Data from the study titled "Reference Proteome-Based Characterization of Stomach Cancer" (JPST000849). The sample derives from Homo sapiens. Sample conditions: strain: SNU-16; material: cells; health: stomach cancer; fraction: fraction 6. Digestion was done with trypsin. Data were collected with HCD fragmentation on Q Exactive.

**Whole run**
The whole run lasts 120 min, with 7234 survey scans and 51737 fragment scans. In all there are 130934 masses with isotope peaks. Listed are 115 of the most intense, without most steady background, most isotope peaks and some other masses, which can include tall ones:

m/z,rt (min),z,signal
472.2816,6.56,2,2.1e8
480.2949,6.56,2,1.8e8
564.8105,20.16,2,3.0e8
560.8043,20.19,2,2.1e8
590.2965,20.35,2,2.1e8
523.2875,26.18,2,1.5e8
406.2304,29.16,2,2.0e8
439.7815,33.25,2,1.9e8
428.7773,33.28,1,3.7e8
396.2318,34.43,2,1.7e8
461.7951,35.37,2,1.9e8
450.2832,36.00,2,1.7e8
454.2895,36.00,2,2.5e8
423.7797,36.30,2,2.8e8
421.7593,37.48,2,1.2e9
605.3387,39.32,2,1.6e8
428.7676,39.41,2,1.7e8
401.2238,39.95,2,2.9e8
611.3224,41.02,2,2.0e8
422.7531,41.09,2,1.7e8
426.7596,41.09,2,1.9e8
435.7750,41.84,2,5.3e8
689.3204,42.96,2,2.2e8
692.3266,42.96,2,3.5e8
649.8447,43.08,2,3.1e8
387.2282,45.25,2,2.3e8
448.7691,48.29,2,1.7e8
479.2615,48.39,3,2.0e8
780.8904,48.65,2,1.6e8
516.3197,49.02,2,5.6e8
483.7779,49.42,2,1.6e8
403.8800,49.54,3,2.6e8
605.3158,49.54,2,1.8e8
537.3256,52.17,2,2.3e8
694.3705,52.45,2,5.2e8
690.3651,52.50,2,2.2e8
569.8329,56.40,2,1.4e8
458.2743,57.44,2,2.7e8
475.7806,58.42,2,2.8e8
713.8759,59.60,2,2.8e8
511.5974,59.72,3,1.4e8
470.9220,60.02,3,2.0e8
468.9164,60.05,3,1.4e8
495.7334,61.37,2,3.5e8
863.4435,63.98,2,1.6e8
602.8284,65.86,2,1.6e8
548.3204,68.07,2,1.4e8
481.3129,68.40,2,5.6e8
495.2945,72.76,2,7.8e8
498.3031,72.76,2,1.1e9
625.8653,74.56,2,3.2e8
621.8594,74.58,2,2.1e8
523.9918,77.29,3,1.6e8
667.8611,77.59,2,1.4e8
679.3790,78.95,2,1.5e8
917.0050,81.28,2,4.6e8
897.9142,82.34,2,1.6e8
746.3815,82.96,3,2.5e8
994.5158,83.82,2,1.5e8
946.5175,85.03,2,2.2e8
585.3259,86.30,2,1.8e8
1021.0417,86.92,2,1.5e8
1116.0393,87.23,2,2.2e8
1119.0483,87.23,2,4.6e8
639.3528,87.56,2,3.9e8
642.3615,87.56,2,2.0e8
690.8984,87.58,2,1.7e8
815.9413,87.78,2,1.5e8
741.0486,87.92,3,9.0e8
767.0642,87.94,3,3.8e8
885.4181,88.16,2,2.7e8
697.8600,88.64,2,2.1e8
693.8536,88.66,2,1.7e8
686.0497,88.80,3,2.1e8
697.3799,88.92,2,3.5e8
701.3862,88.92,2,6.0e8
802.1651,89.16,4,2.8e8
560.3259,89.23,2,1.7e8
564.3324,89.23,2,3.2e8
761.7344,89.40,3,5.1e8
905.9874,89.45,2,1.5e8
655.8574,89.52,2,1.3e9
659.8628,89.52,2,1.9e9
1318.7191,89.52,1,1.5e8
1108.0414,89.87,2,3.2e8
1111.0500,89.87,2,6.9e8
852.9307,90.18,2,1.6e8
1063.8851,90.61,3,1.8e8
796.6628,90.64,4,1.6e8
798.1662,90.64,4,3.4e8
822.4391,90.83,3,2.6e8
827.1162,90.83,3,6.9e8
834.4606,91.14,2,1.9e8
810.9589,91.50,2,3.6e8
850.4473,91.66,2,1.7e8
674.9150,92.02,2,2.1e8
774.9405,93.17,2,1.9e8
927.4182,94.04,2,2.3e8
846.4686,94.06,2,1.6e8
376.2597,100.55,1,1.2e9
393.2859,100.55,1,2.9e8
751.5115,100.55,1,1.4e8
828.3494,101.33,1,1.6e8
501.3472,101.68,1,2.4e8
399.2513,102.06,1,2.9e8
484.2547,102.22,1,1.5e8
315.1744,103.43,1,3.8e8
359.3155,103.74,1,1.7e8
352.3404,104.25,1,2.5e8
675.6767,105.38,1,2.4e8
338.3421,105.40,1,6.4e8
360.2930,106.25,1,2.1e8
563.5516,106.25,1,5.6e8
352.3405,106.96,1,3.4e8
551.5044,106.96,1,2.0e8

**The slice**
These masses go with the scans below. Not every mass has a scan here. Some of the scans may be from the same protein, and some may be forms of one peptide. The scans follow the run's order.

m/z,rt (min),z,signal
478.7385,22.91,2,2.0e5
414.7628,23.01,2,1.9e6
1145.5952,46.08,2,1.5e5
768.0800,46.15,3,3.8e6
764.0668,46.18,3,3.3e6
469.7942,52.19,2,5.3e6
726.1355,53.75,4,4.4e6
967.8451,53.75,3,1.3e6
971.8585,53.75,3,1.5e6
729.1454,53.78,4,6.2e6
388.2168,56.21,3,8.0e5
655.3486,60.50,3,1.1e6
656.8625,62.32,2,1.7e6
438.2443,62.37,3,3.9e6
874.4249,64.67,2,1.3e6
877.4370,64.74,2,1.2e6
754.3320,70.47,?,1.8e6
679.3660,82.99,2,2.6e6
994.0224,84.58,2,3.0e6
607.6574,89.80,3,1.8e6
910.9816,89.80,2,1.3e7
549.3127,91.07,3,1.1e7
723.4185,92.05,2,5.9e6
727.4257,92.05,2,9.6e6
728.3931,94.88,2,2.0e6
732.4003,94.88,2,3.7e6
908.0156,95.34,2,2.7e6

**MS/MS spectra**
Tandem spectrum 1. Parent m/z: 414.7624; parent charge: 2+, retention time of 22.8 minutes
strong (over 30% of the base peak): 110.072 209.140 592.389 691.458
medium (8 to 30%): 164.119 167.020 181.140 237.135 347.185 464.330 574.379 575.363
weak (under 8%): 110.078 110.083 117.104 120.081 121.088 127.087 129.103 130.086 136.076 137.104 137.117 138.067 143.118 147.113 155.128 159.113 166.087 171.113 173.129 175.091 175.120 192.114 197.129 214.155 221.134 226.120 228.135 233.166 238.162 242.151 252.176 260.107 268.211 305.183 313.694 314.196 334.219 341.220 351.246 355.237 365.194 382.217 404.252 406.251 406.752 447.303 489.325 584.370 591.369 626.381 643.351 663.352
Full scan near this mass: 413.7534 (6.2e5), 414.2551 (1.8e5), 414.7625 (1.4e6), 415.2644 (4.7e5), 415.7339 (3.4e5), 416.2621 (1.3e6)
Assigned peaks: y1 at 181.140 | y2 at 238.162 | y3 at 351.246 | y4 at 464.330 | y5 at 592.389 | y6 at 691.458 | b2 at 237.135 | b3 at 365.194 | b5 at 591.369 | y2-NH3 at 221.134 | y3-NH3 at 334.219 | y4-NH3 at 447.303 | y5-NH3 at 575.363 | b3-H2O at 347.185 | a2 at 209.140 | precursor-NH3++ at 406.251 | internal LG-CO at 143.118 | internal LG at 171.113 | internal QL-CO at 214.155 | internal VQ at 228.135 | internal QL at 242.151 | internal VQL at 341.220 | internal QLL at 355.237 | immonium H at 110.072
Match: HVQLLGR(+6.02)
Conf.: 99%
Protein: Cytoplasmic FMR1-interacting protein 1 (CYFIP1, Q7L576) (or a close relative)

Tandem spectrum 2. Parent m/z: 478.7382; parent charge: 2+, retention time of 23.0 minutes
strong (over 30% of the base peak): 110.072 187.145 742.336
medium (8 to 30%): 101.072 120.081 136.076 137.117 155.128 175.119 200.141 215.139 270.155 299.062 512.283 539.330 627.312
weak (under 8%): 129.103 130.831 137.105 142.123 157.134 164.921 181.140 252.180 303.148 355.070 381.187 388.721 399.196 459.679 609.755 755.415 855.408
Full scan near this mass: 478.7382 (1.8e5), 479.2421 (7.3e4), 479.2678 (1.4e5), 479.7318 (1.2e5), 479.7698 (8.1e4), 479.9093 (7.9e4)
Assigned peaks: y1 at 155.128 | y2 at 270.155 | y3 at 399.196 | y4 at 512.283 | y5 at 627.312 | y6 at 742.336 | y7 at 855.408 | b2 at 215.139 | y1-H2O at 137.117 | y3-H2O at 381.187 | a2 at 187.145
Match: TIDDLEDK(+8.01)
Conf.: 99%
Protein: Isoform 2 of Tropomyosin alpha-3 chain (TPM3, P06753-2)

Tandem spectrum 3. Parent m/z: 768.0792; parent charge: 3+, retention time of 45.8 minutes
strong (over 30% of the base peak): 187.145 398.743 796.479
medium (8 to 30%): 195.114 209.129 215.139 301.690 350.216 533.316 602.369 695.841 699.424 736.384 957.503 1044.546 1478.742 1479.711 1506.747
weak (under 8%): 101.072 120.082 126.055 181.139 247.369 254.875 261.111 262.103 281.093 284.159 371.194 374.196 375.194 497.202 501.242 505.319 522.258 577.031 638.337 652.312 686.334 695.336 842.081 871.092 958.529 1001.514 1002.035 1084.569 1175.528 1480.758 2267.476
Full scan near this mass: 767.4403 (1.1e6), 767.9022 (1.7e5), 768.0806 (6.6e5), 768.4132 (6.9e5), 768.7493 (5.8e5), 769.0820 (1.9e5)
Assigned peaks: y1 at 181.139 | y5 at 505.319 | y6 at 602.369 | y6++ at 301.690 | y7 at 699.424 | y7++ at 350.216 | y8 at 796.479 | y8++ at 398.743 | y19++ at 957.503 | y21++ at 1044.546 | b2 at 215.139 | b15 at 1506.747 | y11-H2O++ at 533.316 | b3-H2O at 284.159 | b4-H2O at 371.194 | b13-NH3++ at 652.312 | b14-H2O++ at 695.336 | a2 at 187.145 | internal PP at 195.114
Match: TLSSPSNR(+6.02)PSGETSVPPPPAVGR(+6.02)
Conf.: 90%
Protein: Ataxin-2-like protein (ATXN2L, Q8WWM7)

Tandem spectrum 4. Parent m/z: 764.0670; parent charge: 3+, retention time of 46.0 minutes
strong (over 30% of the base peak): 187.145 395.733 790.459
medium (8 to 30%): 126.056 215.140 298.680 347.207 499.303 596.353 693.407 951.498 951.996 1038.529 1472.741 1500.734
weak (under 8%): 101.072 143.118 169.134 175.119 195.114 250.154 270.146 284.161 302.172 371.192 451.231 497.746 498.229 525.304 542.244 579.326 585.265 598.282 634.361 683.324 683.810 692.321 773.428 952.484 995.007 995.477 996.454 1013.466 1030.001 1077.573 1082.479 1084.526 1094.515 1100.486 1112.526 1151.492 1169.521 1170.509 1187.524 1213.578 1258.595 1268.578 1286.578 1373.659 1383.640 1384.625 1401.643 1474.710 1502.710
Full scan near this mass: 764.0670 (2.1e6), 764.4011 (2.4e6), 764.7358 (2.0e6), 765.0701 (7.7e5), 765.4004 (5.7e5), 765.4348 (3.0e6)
Against scan 3, the neutral mass is about 12.04 Da lighter. The peaks in common include scan 3's b2. Moved by the same mass, divided by the ion's charge: scan 3's y19++ to 951.498, y21++ to 1038.529.
Assigned peaks: y1 at 175.119 | y5 at 499.303 | y5++ at 250.154 | y6 at 596.353 | y6++ at 298.680 | y7 at 693.407 | y7++ at 347.207 | y8 at 790.459 | y8++ at 395.733 | y19++ at 951.498 | y20++ at 995.007 | y21++ at 1038.529 | b2 at 215.140 | b3 at 302.172 | b12 at 1213.578 | b15 at 1500.734 | y6-NH3 at 579.326 | y8-NH3 at 773.428 | b3-H2O at 284.161 | b4-H2O at 371.192 | b14-NH3 at 1384.625 | a2 at 187.145 | a15 at 1472.741 | internal PP at 195.114 | y19++ isotope at 951.996
Match: TLSSPSNRPSGETSVPPPPAVGR
Conf.: 99%
Protein: Ataxin-2-like protein (ATXN2L, Q8WWM7)

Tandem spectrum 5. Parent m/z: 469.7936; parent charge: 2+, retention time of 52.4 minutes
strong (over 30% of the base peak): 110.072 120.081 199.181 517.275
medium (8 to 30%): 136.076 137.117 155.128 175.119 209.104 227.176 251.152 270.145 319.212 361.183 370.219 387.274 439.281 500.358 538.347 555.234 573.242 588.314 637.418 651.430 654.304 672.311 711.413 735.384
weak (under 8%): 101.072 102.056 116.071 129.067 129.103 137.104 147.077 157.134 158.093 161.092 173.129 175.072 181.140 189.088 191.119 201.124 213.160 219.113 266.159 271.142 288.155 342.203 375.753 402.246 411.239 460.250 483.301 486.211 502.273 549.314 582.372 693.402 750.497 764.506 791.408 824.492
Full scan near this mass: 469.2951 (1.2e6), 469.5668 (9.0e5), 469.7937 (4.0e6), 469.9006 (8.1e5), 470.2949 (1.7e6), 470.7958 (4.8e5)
Assigned peaks: y1 at 175.119 | y4 at 538.347 | y5 at 651.430 | b2 at 175.072 | b3 at 288.155 | y1-NH3 at 158.093 | b3-H2O at 270.145 | a2 at 147.077 | immonium H at 110.072
Match: SSLIIHLR
Conf.: 45%
Not ruled out: SSLLLHLR (confidence 45%)
Protein: Spermatogenesis-associated protein 31G1 (SPATA31G1, Q5VYM1) (or a close relative)

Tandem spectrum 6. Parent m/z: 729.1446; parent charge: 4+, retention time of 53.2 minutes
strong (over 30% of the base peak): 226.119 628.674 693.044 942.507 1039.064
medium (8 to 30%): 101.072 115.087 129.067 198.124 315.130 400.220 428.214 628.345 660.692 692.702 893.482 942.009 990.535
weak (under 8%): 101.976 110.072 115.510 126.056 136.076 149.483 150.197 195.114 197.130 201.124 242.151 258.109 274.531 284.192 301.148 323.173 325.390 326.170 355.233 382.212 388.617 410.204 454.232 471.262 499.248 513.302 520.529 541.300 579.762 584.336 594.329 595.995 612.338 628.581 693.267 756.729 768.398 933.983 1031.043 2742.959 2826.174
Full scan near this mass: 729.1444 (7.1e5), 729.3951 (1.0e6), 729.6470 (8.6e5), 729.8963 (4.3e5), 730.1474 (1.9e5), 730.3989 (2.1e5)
Assigned peaks: y12++ at 584.336 | y17++ at 893.482 | y17+++ at 595.995 | y18++ at 942.009 | y18+++ at 628.345 | y19++ at 990.535 | y19+++ at 660.692 | y20++ at 1039.064 | y20+++ at 693.044 | b2 at 129.067 | b3 at 258.109 | b4 at 315.130 | b5 at 428.214 | b6 at 541.300 | b7 at 612.338 | b5-H2O at 410.204 | b7-H2O at 594.329 | a2 at 101.072 | a5 at 400.220 | a6 at 513.302 | internal PP at 195.114 | internal PQ-CO at 198.124 | internal PQ at 226.119 | internal AIG at 242.151 | internal PQP at 323.173 | internal GILA at 355.233 | immonium H at 110.072 | y18+++ isotope at 628.674 | y18++ isotope at 942.507
Match: GAEGILAPQPPPPQQHQER(+6.02)PGAAAIGSAR(+6.02)
Conf.: 90%
Protein: Ataxin-2-like protein (ATXN2L, Q8WWM7)

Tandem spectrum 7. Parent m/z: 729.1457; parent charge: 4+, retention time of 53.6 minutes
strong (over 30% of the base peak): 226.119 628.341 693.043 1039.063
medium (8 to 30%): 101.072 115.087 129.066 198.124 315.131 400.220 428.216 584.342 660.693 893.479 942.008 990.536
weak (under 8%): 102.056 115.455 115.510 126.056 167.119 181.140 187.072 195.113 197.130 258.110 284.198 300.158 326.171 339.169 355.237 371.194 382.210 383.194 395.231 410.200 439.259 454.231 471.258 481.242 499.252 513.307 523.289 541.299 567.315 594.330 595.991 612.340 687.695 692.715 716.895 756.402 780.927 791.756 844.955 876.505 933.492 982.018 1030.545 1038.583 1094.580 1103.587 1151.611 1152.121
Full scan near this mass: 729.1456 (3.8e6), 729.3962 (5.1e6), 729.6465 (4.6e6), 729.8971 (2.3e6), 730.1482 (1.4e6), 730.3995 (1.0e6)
The same precursor as scan 6 and at about the same time. The peaks in common include scan 6's y17++, y17+++, y18++, y18+++, y19++, y19+++, y20++ and y20+++.
Assigned peaks: y1 at 181.140 | y10 at 876.505 | y12++ at 584.342 | y14++ at 716.895 | y15++ at 780.927 | y16++ at 844.955 | y17++ at 893.479 | y17+++ at 595.991 | y18++ at 942.008 | y18+++ at 628.341 | y19++ at 990.536 | y19+++ at 660.693 | y20++ at 1039.063 | y20+++ at 693.043 | y22++ at 1151.611 | y23+++ at 791.756 | b2 at 129.066 | b3 at 258.110 | b4 at 315.131 | b5 at 428.216 | b6 at 541.299 | b7 at 612.340 | y18-NH3++ at 933.492 | y19-NH3++ at 982.018 | y20-NH3++ at 1030.545 | y21-NH3++ at 1094.580 | b6-H2O at 523.289 | b7-H2O at 594.330 | a2 at 101.072 | a5 at 400.220 | a6 at 513.307 | internal PP-CO at 167.119 | internal EG at 187.072 | internal PP at 195.113 | internal PQ-CO at 198.124 | internal PQ at 226.119 | internal GIL at 284.198 | internal EGI at 300.158 | internal GILA at 355.237 | internal AEGI at 371.194 | immonium E at 102.056 | y22++ isotope at 1152.121
Match: GAEGILAPQPPPPQQHQER(+6.02)PGAAAIGSAR(+6.02)
Conf.: 99%
Protein: Ataxin-2-like protein (ATXN2L, Q8WWM7)

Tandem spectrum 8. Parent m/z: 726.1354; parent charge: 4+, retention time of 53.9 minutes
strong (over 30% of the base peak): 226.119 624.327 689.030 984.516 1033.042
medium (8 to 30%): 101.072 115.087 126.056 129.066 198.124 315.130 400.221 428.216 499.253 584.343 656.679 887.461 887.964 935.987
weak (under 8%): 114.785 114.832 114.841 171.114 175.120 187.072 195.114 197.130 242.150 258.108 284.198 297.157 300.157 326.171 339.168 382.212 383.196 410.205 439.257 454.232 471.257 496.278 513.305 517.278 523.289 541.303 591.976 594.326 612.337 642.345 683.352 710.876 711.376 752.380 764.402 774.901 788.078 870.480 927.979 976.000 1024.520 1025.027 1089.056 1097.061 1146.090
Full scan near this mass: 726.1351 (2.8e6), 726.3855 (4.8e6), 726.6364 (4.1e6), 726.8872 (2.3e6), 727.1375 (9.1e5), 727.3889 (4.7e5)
Relative to scan 6, the neutral mass is about 12.04 Da lighter. Shared peaks include scan 6's b2, b3, b4, b5, b6 and b7. Shifted by that mass, divided by the ion's charge: that scan's y17++ to 887.461, y17+++ to 591.976, y18++ to 935.987, y18+++ to 624.327, y19++ to 984.516.
Assigned peaks: y1 at 175.120 | y10 at 870.480 | y13++ at 642.345 | y14++ at 710.876 | y15++ at 774.901 | y17++ at 887.461 | y17+++ at 591.976 | y18++ at 935.987 | y18+++ at 624.327 | y19++ at 984.516 | y19+++ at 656.679 | y20++ at 1033.042 | y20+++ at 689.030 | y21++ at 1097.061 | b2 at 129.066 | b3 at 258.108 | b4 at 315.130 | b5 at 428.216 | b6 at 541.303 | b7 at 612.337 | y19-NH3++ at 976.000 | y20-NH3++ at 1024.520 | b5-H2O at 410.205 | b6-H2O at 523.289 | b7-H2O at 594.326 | a2 at 101.072 | a5 at 400.221 | a6 at 513.305 | a7 at 584.343 | internal GI at 171.114 | internal EG at 187.072 | internal PP at 195.114 | internal PQ-CO at 198.124 | internal PQ at 226.119 | internal AIG at 242.150 | internal GIL at 284.198 | internal APQ at 297.157 | internal EGI at 300.157 | internal PQPPP at 517.278 | y14++ isotope at 711.376 | y17++ isotope at 887.964 | y20-NH3++ isotope at 1025.027
Match: GAEGILAPQPPPPQQHQERPGAAAIGSAR
Conf.: 99%
Protein: Ataxin-2-like protein (ATXN2L, Q8WWM7)

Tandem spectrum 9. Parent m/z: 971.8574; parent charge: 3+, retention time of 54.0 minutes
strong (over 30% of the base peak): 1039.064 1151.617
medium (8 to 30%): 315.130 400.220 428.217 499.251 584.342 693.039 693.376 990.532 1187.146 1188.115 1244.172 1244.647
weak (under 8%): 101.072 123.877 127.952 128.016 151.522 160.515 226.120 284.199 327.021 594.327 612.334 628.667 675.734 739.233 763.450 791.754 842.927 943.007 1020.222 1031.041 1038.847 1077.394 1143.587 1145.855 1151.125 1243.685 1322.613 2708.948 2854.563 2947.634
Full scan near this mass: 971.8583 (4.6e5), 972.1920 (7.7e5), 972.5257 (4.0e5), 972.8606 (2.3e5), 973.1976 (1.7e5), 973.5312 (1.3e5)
The same neutral mass as scan 6, in a different charge state. Recurring here: that scan's b4, b5, b7, y12++, y19++ and y20++.
Assigned peaks: y12++ at 584.342 | y19++ at 990.532 | y20++ at 1039.064 | y22++ at 1151.617 | y23++ at 1187.146 | y24++ at 1243.685 | b4 at 315.130 | b5 at 428.217 | b7 at 612.334 | b7-H2O at 594.327 | a2 at 101.072 | a5 at 400.220 | internal PQ at 226.120 | internal GIL at 284.199
Match: GAEGILAPQPPPPQQHQER(+6.02)PGAAAIGSAR(+6.02)
Conf.: 90%
Protein: Ataxin-2-like protein (ATXN2L, Q8WWM7)

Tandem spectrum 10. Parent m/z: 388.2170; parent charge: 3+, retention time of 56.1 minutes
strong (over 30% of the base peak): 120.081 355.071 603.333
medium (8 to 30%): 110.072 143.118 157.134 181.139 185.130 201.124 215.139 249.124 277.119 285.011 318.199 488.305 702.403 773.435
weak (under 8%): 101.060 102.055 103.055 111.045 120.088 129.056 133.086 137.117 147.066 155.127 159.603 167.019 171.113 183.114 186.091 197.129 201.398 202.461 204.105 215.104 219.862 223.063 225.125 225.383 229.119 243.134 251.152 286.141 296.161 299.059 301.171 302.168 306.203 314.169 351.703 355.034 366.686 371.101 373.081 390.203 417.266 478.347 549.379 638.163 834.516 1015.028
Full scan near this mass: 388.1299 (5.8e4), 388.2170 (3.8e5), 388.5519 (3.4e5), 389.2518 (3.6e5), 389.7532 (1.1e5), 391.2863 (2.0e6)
Assigned peaks: y1 at 181.139 | y2 at 318.199 | y2++ at 159.603 | y3 at 417.266 | y4 at 488.305 | y5 at 603.333 | y5++ at 302.168 | y6 at 702.403 | y6++ at 351.703 | y7 at 773.435 | b2 at 277.119 | b3 at 390.203 | y2-NH3 at 301.171 | a2 at 249.124 | internal AV-CO at 143.118 | internal LA-CO at 157.134 | internal AV at 171.113 | internal LA at 185.130 | internal VD at 215.104 | internal EL-CO at 215.139 | internal EL-H2O at 225.125 | internal EL at 243.134 | internal AVD at 286.141 | internal ELA-H2O at 296.161 | internal ELA at 314.169 | immonium E at 102.055 | immonium H at 110.072 | immonium F at 120.081
Match: FELAVDAVHR(+6.02)
Conf.: 99%
Protein: Ataxin-2-like protein (ATXN2L, Q8WWM7)

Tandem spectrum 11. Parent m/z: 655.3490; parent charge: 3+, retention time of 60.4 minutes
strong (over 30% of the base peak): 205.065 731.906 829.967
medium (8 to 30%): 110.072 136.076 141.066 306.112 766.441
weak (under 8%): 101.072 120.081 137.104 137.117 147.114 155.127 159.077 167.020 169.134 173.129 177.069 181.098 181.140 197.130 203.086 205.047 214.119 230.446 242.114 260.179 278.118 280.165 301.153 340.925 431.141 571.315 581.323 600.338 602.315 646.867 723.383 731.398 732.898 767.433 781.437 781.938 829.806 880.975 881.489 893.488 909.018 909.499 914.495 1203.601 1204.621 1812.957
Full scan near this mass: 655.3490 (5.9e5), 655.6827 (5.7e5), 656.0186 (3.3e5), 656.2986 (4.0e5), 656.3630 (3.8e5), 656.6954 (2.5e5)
Assigned peaks: y1 at 181.140 | y7 at 766.441 | y11++ at 602.315 | y13++ at 731.906 | y14++ at 781.437 | y15++ at 829.967 | b2 at 205.065 | b3 at 306.112 | b2-CH4SO at 141.066 | b3-CH4SO at 242.114 | a2 at 177.069 | a3 at 278.118 | internal GT at 159.077 | internal PV-CO at 169.134 | internal PV at 197.130 | immonium Q at 101.072 | y14++ isotope at 781.938
Match: M(+15.99)GTPVPR(+6.02)PPQDMGQIGVR(+6.02)
Conf.: 90%
Protein: Splicing factor 3B subunit 2 (SF3B2, Q13435)

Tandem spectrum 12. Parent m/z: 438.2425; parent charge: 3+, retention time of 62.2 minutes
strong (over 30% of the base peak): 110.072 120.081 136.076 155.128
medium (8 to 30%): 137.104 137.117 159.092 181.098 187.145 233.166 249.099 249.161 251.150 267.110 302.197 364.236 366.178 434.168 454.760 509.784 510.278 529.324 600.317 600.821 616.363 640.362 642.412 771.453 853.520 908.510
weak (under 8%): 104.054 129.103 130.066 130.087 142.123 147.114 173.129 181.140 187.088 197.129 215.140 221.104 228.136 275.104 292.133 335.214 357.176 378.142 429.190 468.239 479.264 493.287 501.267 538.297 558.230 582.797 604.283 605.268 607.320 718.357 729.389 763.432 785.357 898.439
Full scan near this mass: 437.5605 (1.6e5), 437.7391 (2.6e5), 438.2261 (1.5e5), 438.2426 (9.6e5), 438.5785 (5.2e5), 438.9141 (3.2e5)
Assigned peaks: y1 at 155.128 | y2 at 302.197 | y4 at 529.324 | y5 at 642.412 | y6 at 771.453 | y7 at 908.510 | y7++ at 454.760 | y9++ at 600.317 | b7 at 898.439 | y1-H2O at 137.117 | y8-H2O++ at 509.784 | y8-NH3++ at 510.278 | a2 at 249.161 | internal IN at 228.136 | internal HE-H2O at 249.099 | internal HE at 267.110 | internal YQ at 292.133 | internal EIN at 357.176 | internal YQH at 429.190 | internal YQHE at 558.230 | immonium H at 110.072 | immonium F at 120.081 | immonium Y at 136.076 | y9++ isotope at 600.821
Match: LYQHEINLFK(+8.01)
Conf.: 99%
Protein: CCAAT/enhancer-binding protein zeta (CEBPZ, Q03701)

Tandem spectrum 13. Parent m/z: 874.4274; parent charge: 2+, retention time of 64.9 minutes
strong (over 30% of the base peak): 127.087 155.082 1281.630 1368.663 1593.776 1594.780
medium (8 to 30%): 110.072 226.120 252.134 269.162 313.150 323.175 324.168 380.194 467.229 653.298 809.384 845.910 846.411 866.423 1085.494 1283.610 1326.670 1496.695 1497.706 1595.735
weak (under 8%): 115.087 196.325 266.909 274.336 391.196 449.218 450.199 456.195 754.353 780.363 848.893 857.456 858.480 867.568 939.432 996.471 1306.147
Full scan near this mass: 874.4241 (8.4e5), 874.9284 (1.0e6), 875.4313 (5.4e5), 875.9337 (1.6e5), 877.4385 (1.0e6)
Assigned peaks: y5 at 653.298 | y7 at 809.384 | y9 at 1085.494 | y11 at 1281.630 | y12 at 1368.663 | y13 at 1496.695 | y14 at 1593.776 | y15++ at 845.910 | b2 at 155.082 | b3 at 252.134 | b4 at 380.194 | b5 at 467.229 | b10 at 996.471 | b5-H2O at 449.218 | b5-NH3 at 450.199 | a2 at 127.087 | internal PQ at 226.120 | internal PQS at 313.150 | y13 isotope at 1497.706 | y14 isotope at 1594.780
Match: GPPQSPVFEGVYNNSR
Conf.: 99%
Protein: Ataxin-2-like protein (ATXN2L, Q8WWM7)

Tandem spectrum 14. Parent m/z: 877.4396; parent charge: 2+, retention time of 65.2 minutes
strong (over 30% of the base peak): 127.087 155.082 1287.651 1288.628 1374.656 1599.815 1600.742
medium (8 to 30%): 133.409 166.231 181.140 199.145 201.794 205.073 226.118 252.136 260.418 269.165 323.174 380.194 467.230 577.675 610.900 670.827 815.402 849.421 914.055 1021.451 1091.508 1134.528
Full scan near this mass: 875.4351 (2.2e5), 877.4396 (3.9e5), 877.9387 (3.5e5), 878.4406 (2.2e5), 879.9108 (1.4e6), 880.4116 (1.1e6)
Against scan 13, the neutral mass is about 6.02 Da heavier. Recurring here: scan 13's b2, b3, b4 and b5. Moved by the same mass: that scan's y7 to 815.402, y9 to 1091.508, y11 to 1287.651, y14 to 1599.815.
Assigned peaks: y1 at 181.140 | y7 at 815.402 | y9 at 1091.508 | y11 at 1287.651 | y12 at 1374.656 | y14 at 1599.815 | b2 at 155.082 | b3 at 252.136 | b4 at 380.194 | b5 at 467.230 | a2 at 127.087 | internal PQ at 226.118 | internal PPQ at 323.174
Match: GPPQSPVFEGVYNNSR(+6.02)
Conf.: 75%
Protein: Ataxin-2-like protein (ATXN2L, Q8WWM7), if the peptide is right

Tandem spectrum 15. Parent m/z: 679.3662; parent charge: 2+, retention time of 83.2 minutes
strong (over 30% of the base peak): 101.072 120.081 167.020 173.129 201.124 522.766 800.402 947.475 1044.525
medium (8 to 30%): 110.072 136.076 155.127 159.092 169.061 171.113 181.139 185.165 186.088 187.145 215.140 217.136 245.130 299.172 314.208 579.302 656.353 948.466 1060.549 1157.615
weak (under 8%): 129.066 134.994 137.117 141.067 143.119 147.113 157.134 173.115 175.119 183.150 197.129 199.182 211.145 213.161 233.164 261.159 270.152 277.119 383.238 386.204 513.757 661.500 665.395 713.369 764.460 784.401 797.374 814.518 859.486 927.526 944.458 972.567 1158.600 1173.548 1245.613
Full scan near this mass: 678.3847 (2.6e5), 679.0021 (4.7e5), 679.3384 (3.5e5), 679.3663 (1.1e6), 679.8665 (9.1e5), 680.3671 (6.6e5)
Assigned peaks: y1 at 181.139 | y5 at 713.369 | y6 at 800.402 | y7 at 947.475 | y8 at 1044.525 | y8++ at 522.766 | y9 at 1157.615 | y9++ at 579.302 | b2 at 201.124 | b3 at 314.208 | y8-H2O++ at 513.757 | a2 at 173.129 | internal LP-CO at 183.150 | internal VL-CO at 185.165 | internal LP at 211.145 | internal VL at 213.161 | internal PF-CO at 217.136 | internal PF at 245.130 | internal EF at 277.119 | immonium Q at 101.072 | immonium F at 120.081
Match: TVLPFSQEFQR(+6.02)
Conf.: 99%
Protein: Cytoplasmic FMR1-interacting protein 1 (CYFIP1, Q7L576)

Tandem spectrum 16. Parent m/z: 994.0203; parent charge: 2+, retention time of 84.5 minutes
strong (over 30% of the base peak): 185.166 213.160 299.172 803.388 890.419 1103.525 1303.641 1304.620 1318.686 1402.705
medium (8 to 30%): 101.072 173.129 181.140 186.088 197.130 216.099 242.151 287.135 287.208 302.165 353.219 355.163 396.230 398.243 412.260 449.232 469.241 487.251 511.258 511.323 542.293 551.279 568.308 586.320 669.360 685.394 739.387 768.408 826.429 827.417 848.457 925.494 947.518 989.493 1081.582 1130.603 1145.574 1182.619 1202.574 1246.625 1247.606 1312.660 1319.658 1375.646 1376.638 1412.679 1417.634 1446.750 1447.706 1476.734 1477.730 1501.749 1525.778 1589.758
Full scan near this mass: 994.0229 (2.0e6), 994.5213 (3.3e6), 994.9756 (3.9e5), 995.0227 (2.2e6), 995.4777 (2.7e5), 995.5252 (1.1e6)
Assigned peaks: y2 at 302.165 | y3 at 449.232 | y6 at 803.388 | y7 at 890.419 | y8 at 989.493 | y10 at 1145.574 | y11 at 1246.625 | y12 at 1375.646 | y13 at 1476.734 | b2 at 213.160 | b4 at 398.243 | b5 at 511.323 | y6-CH4SO at 739.387 | y8-CH4SO at 925.494 | y10-CH4SO at 1081.582 | a2 at 185.166 | internal LGQ at 299.172 | internal PEQ at 355.163 | internal LGQL at 412.260 | immonium Q at 101.072 | y12 isotope at 1376.638 | y13 isotope at 1477.730
Match: VLGQLTETGVVSPEQFM(+15.99)K(+8.01)
Conf.: 99%
Protein: Glucosamine 6-phosphate N-acetyltransferase (GNPNAT1, Q96EK6)

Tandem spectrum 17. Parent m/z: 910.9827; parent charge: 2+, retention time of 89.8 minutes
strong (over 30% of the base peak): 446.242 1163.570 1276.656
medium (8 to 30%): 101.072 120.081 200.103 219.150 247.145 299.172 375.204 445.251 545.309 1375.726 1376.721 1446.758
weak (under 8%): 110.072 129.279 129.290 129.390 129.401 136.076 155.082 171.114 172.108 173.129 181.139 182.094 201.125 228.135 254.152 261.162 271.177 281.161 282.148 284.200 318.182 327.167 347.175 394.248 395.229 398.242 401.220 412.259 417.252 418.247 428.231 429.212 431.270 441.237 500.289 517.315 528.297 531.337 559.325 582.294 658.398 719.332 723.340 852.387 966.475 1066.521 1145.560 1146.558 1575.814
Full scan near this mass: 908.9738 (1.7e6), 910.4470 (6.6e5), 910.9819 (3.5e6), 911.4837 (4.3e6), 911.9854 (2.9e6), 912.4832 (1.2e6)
Assigned peaks: y1 at 181.139 | y3 at 445.251 | y5 at 723.340 | y6 at 852.387 | y8 at 1066.521 | y9 at 1163.570 | y9++ at 582.294 | y10 at 1276.656 | y11 at 1375.726 | y12 at 1446.758 | b2 at 247.145 | b3 at 375.204 | b4 at 446.242 | b5 at 545.309 | b6 at 658.398 | b12 at 1376.721 | y9-H2O at 1145.560 | b4-H2O at 428.231 | b4-NH3 at 429.212 | a2 at 219.150 | a4 at 418.247 | a5 at 517.315 | internal AV at 171.114 | internal QA-CO at 172.108 | internal QA at 200.103 | internal VQ at 228.135 | internal AVI at 284.200 | internal VQA at 299.172 | internal VQAV at 398.242 | internal QAVI at 412.259 | internal PTIE at 441.237 | internal PTIEYD at 719.332 | immonium Q at 101.072 | immonium F at 120.081 | immonium Y at 136.076
Match: FVQAVIPTIEYDYTR(+6.02)
Conf.: 99%
Protein: Ubiquitin-like-conjugating enzyme ATG3 (ATG3, Q9NT62)

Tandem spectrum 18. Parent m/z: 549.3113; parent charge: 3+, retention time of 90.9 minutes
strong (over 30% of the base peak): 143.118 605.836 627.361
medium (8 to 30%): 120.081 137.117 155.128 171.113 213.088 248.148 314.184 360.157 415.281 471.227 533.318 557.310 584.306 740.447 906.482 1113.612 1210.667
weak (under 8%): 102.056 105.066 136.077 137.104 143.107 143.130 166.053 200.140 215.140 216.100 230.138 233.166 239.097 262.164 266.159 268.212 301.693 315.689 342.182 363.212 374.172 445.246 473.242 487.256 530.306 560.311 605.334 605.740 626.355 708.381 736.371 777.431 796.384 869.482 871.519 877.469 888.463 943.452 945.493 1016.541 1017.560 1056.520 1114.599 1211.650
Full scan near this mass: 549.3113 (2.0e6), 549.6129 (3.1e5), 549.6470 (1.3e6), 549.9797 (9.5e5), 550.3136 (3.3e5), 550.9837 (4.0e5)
Assigned peaks: y1 at 155.128 | y2 at 268.212 | y3 at 415.281 | y4 at 530.306 | y5 at 627.361 | y5++ at 314.184 | y6 at 740.447 | y7 at 869.482 | y9 at 1113.612 | y9++ at 557.310 | y10 at 1210.667 | y10++ at 605.836 | b2 at 171.113 | b5 at 533.318 | b6++ at 315.689 | b8 at 906.482 | y1-H2O at 137.117 | b8-H2O at 888.463 | a2 at 143.118 | internal PD at 213.088 | internal EK(+8.01)-H2O at 248.148 | internal EK(+8.01) at 266.159 | internal PPF at 342.182 | internal PDF at 360.157 | internal EK(+8.01)P at 363.212 | internal PFE at 374.172 | internal PPFE at 471.227 | internal LPDF at 473.242 | internal PFEL at 487.256 | internal PPFEL at 584.306 | immonium E at 102.056 | immonium F at 120.081
Match: GIEK(+8.01)PPFELPDFIK(+8.01)
Conf.: 99%
Protein: Splicing factor 3B subunit 2 (SF3B2, Q13435)

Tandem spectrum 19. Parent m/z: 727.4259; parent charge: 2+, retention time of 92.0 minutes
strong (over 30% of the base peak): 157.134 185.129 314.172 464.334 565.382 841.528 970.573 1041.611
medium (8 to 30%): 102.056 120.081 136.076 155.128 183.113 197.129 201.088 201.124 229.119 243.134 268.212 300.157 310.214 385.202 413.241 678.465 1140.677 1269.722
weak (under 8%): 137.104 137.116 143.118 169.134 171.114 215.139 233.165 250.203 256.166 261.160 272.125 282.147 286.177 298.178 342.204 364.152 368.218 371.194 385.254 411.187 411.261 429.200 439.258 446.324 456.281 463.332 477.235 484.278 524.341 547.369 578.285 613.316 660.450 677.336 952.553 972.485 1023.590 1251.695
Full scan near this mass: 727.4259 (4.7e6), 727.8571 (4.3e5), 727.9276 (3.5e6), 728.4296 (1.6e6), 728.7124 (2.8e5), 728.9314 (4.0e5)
Assigned peaks: y1 at 155.128 | y2 at 268.212 | y4 at 464.334 | y5 at 565.382 | y6 at 678.465 | y7 at 841.528 | y8 at 970.573 | y9 at 1041.611 | y10 at 1140.677 | y11 at 1269.722 | b2 at 185.129 | b3 at 314.172 | b4 at 413.241 | b5 at 484.278 | b6 at 613.316 | y1-H2O at 137.116 | y2-H2O at 250.203 | y4-H2O at 446.324 | y5-H2O at 547.369 | y6-H2O at 660.450 | a2 at 157.134 | a3 at 286.177 | a5 at 456.281 | internal VA-CO at 143.118 | internal PV-CO at 169.134 | internal VA at 171.114 | internal PV at 197.129 | internal AE at 201.088 | internal EV-CO at 201.124 | internal LT at 215.139 | internal EV at 229.119 | internal LE at 243.134 | internal EVA-H2O at 282.147 | internal TPV at 298.178 | internal EVA at 300.157 | internal PVL at 310.214 | internal LEV at 342.204 | internal AEY at 364.152 | internal LTPV at 411.261 | internal EVAE at 429.200 | internal AEYL at 477.235 | immonium E at 102.056 | immonium Y at 136.076
Match: ALEVAEYLTPVLK(+8.01)
Conf.: 99%
Protein: Ubiquitin-like-conjugating enzyme ATG3 (ATG3, Q9NT62)

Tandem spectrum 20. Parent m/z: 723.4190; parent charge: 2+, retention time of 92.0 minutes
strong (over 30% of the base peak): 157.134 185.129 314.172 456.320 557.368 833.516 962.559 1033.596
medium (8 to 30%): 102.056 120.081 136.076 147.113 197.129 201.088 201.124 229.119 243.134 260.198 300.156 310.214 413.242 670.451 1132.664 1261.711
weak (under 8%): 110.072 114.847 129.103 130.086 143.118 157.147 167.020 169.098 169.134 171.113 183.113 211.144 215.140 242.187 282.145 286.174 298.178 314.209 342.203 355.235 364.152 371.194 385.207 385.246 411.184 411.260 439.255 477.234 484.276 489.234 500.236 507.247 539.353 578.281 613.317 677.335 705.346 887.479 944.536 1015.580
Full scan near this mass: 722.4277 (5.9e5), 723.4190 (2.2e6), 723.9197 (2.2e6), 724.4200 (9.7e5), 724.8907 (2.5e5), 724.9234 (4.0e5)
Against scan 19, this peptide measures about 8.01 Da lighter. Recurring here: that scan's b2, b3, b4, b5 and b6. Shifted by that mass: scan 19's y1 to 147.113, y2 to 260.198, y4 to 456.320, y5 to 557.368, y6 to 670.451.
Assigned peaks: y1 at 147.113 | y2 at 260.198 | y4 at 456.320 | y5 at 557.368 | y6 at 670.451 | y7 at 833.516 | y8 at 962.559 | y9 at 1033.596 | y10 at 1132.664 | y11 at 1261.711 | b2 at 185.129 | b3 at 314.172 | b4 at 413.242 | b5 at 484.276 | b6 at 613.317 | y1-H2O at 129.103 | y1-NH3 at 130.086 | y2-H2O at 242.187 | y5-H2O at 539.353 | y9-H2O at 1015.580 | a2 at 157.134 | a3 at 286.174 | a4 at 385.246 | internal VA-CO at 143.118 | internal PV-CO at 169.134 | internal VA at 171.113 | internal PV at 197.129 | internal AE at 201.088 | internal EV-CO at 201.124 | internal LT at 215.140 | internal EV at 229.119 | internal LE at 243.134 | internal EVA-H2O at 282.145 | internal TPV at 298.178 | internal EVA at 300.156 | internal PVL at 310.214 | internal LEV at 342.203 | internal AEY at 364.152 | internal LTPV at 411.260 | internal AEYL at 477.234 | internal EYLT at 507.247 | immonium E at 102.056 | immonium Y at 136.076
Match: ALEVAEYLTPVLK
Conf.: 99%
Protein: Ubiquitin-like-conjugating enzyme ATG3 (ATG3, Q9NT62)

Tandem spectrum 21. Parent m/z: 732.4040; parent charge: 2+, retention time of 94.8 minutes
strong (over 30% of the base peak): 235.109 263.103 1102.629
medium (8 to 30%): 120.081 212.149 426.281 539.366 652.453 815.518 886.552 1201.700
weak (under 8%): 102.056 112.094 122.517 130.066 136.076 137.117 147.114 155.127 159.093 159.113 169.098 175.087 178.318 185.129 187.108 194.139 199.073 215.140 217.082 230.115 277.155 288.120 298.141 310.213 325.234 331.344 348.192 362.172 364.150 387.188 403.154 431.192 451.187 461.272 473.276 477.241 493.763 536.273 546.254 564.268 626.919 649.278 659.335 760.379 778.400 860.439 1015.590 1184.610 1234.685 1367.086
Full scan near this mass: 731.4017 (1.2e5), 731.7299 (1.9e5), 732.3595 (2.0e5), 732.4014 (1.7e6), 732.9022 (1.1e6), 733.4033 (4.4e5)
Assigned peaks: y1 at 155.127 | y2 at 212.149 | y3 at 325.234 | y4 at 426.281 | y5 at 539.366 | y6 at 652.453 | y7 at 815.518 | y8 at 886.552 | y9 at 1015.590 | y10 at 1102.629 | y11 at 1201.700 | b2 at 263.103 | b3 at 362.172 | y1-H2O at 137.117 | y2-H2O at 194.139 | b4-H2O at 431.192 | a2 at 235.109 | internal VS-CO at 159.113 | internal VS-H2O at 169.098 | internal VS at 187.108 | internal SE-H2O at 199.073 | internal IT at 215.140 | internal SE at 217.082 | internal YL at 277.155 | internal SEA at 288.120 | internal AYL at 348.192 | internal EAY at 364.150 | internal VSEA at 387.188 | internal SEAY at 451.187 | immonium E at 102.056 | immonium F at 120.081 | immonium Y at 136.076
Match: DFVSEAYLITLGK(+8.01)
Conf.: 45%
Not ruled out: DFVSEAYLLTLGK(+8.01) (confidence 45%)
Protein: Cytoplasmic FMR1-interacting protein 1 (CYFIP1, Q7L576) (or a close relative)

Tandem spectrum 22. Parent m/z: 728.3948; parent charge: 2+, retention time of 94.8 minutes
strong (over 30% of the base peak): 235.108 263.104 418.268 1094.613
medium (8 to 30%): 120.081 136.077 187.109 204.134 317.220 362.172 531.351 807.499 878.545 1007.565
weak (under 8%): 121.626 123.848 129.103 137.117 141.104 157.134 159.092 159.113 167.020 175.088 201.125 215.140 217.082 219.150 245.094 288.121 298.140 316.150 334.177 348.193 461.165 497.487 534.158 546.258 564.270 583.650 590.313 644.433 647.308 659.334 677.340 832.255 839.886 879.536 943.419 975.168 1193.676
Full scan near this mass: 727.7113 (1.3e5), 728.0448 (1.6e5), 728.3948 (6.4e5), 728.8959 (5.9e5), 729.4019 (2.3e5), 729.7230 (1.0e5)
Assigned peaks: y2 at 204.134 | y3 at 317.220 | y4 at 418.268 | y5 at 531.351 | y6 at 644.433 | y7 at 807.499 | y8 at 878.545 | y10 at 1094.613 | y11 at 1193.676 | b2 at 263.104 | b3 at 362.172 | y1-H2O at 129.103 | y2-NH3 at 187.109 | b2-H2O at 245.094 | a2 at 235.108 | a3 at 334.177 | internal IT at 215.140 | internal SE at 217.082 | internal SEA at 288.121 | internal VSE-H2O at 298.140 | internal VSE at 316.150 | internal AYL at 348.193 | immonium F at 120.081 | immonium Y at 136.077
Match: DFVSEAYLITLGK
Conf.: 65%
Not ruled out: DFVSEAYLLTLGK (confidence 30%)
Protein: Cytoplasmic FMR1-interacting protein 1 (CYFIP1, Q7L576) (or a close relative)

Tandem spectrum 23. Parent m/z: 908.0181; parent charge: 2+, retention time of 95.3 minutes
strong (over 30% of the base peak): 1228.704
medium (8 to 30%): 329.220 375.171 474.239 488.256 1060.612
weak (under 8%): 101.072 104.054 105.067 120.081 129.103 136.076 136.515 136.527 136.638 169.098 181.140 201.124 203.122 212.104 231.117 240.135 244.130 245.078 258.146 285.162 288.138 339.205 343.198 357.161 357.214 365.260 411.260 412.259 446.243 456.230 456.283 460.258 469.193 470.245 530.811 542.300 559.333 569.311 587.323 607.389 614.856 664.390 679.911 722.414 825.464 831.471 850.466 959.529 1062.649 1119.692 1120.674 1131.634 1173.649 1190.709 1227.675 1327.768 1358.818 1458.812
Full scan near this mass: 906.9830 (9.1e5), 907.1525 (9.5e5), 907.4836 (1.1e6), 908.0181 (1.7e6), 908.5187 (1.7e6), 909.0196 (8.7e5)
Assigned peaks: y1 at 181.140 | y3 at 365.260 | y5 at 607.389 | y6 at 722.414 | y9 at 1060.612 | y9++ at 530.811 | y11 at 1228.704 | y11++ at 614.856 | y12 at 1327.768 | y12++ at 664.390 | y13 at 1458.812 | b2 at 201.124 | b3 at 258.146 | b4 at 357.214 | b5 at 488.256 | b6 at 587.323 | b3-H2O at 240.135 | b4-H2O at 339.205 | b5-H2O at 470.245 | b6-H2O at 569.311 | a4 at 329.220 | a5 at 460.258 | a6 at 559.333 | internal PA at 169.098 | internal VM-CO at 203.122 | internal VM at 231.117 | internal SGV at 244.130 | internal GVM at 288.138 | internal SGVM at 375.171 | immonium Q at 101.072 | immonium M at 104.054
Match: LSGVMVPAPIQDLEALR(+6.02)
Conf.: 99%
Protein: Ataxin-10 (ATXN10, Q9UBB4)

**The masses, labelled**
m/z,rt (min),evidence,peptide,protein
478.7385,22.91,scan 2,TIDDLEDK(+8.01),TPM3
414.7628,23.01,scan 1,HVQLLGR(+6.02),CYFIP1 (or a close relative)
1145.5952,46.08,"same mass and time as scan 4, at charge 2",TLSSPSNRPSGETSVPPPPAVGR,ATXN2L
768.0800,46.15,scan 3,TLSSPSNR(+6.02)PSGETSVPPPPAVGR(+6.02),ATXN2L
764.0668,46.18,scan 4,TLSSPSNRPSGETSVPPPPAVGR,ATXN2L
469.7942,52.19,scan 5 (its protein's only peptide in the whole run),SSLIIHLR (I or L uncertain),SPATA31G1 (or a close relative) (rests on one peptide)
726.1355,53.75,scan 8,GAEGILAPQPPPPQQHQERPGAAAIGSAR,ATXN2L
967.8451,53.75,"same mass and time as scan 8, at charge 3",GAEGILAPQPPPPQQHQERPGAAAIGSAR,ATXN2L
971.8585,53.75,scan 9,GAEGILAPQPPPPQQHQER(+6.02)PGAAAIGSAR(+6.02),ATXN2L
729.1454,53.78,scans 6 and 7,GAEGILAPQPPPPQQHQER(+6.02)PGAAAIGSAR(+6.02),ATXN2L
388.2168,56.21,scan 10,FELAVDAVHR(+6.02),ATXN2L
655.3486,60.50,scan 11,M(+15.99)GTPVPR(+6.02)PPQDMGQIGVR(+6.02),SF3B2
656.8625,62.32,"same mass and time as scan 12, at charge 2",LYQHEINLFK(+8.01),CEBPZ
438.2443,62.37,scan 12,LYQHEINLFK(+8.01),CEBPZ
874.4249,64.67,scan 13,GPPQSPVFEGVYNNSR,ATXN2L
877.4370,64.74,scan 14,GPPQSPVFEGVYNNSR(+6.02) (uncertain),"ATXN2L, if the peptide is right"
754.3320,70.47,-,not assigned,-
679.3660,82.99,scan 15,TVLPFSQEFQR(+6.02),CYFIP1
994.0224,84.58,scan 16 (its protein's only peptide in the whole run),VLGQLTETGVVSPEQFM(+15.99)K(+8.01),GNPNAT1 (rests on one peptide)
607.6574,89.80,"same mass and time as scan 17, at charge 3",FVQAVIPTIEYDYTR(+6.02),ATG3
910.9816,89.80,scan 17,FVQAVIPTIEYDYTR(+6.02),ATG3
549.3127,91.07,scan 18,GIEK(+8.01)PPFELPDFIK(+8.01),SF3B2
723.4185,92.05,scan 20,ALEVAEYLTPVLK,ATG3
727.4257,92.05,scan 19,ALEVAEYLTPVLK(+8.01),ATG3
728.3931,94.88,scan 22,DFVSEAYLITLGK (I or L uncertain),CYFIP1 (or a close relative)
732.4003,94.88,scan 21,DFVSEAYLITLGK(+8.01) (I or L uncertain),CYFIP1 (or a close relative)
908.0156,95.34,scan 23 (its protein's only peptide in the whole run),LSGVMVPAPIQDLEALR(+6.02),ATXN10 (rests on one peptide)

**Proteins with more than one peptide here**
- Scans 1, 15, 21 and 22: 3 peptides of Cytoplasmic FMR1-interacting protein 1 (CYFIP1, Q7L576). These scans cover residues 151-163, 754-760 and 867-877 of its 1253 residues. 2 of the peptides could also come from a close relative.
- Scans 3, 4, 6, 7, 8, 9, 10 and 13: 4 peptides of Ataxin-2-like protein (ATXN2L, Q8WWM7). These scans cover residues 72-100, 107-122, 156-165 and 421-443 of its 1075 residues. Scan 14 may belong here too.
- Scans 11 and 18: 2 peptides of Splicing factor 3B subunit 2 (SF3B2, Q13435). These scans cover residues 199-216 and 516-529 of its 895 residues.
- Scans 17, 19 and 20: 2 peptides of Ubiquitin-like-conjugating enzyme ATG3 (ATG3, Q9NT62). These scans cover residues 12-24 and 296-310 of its 314 residues.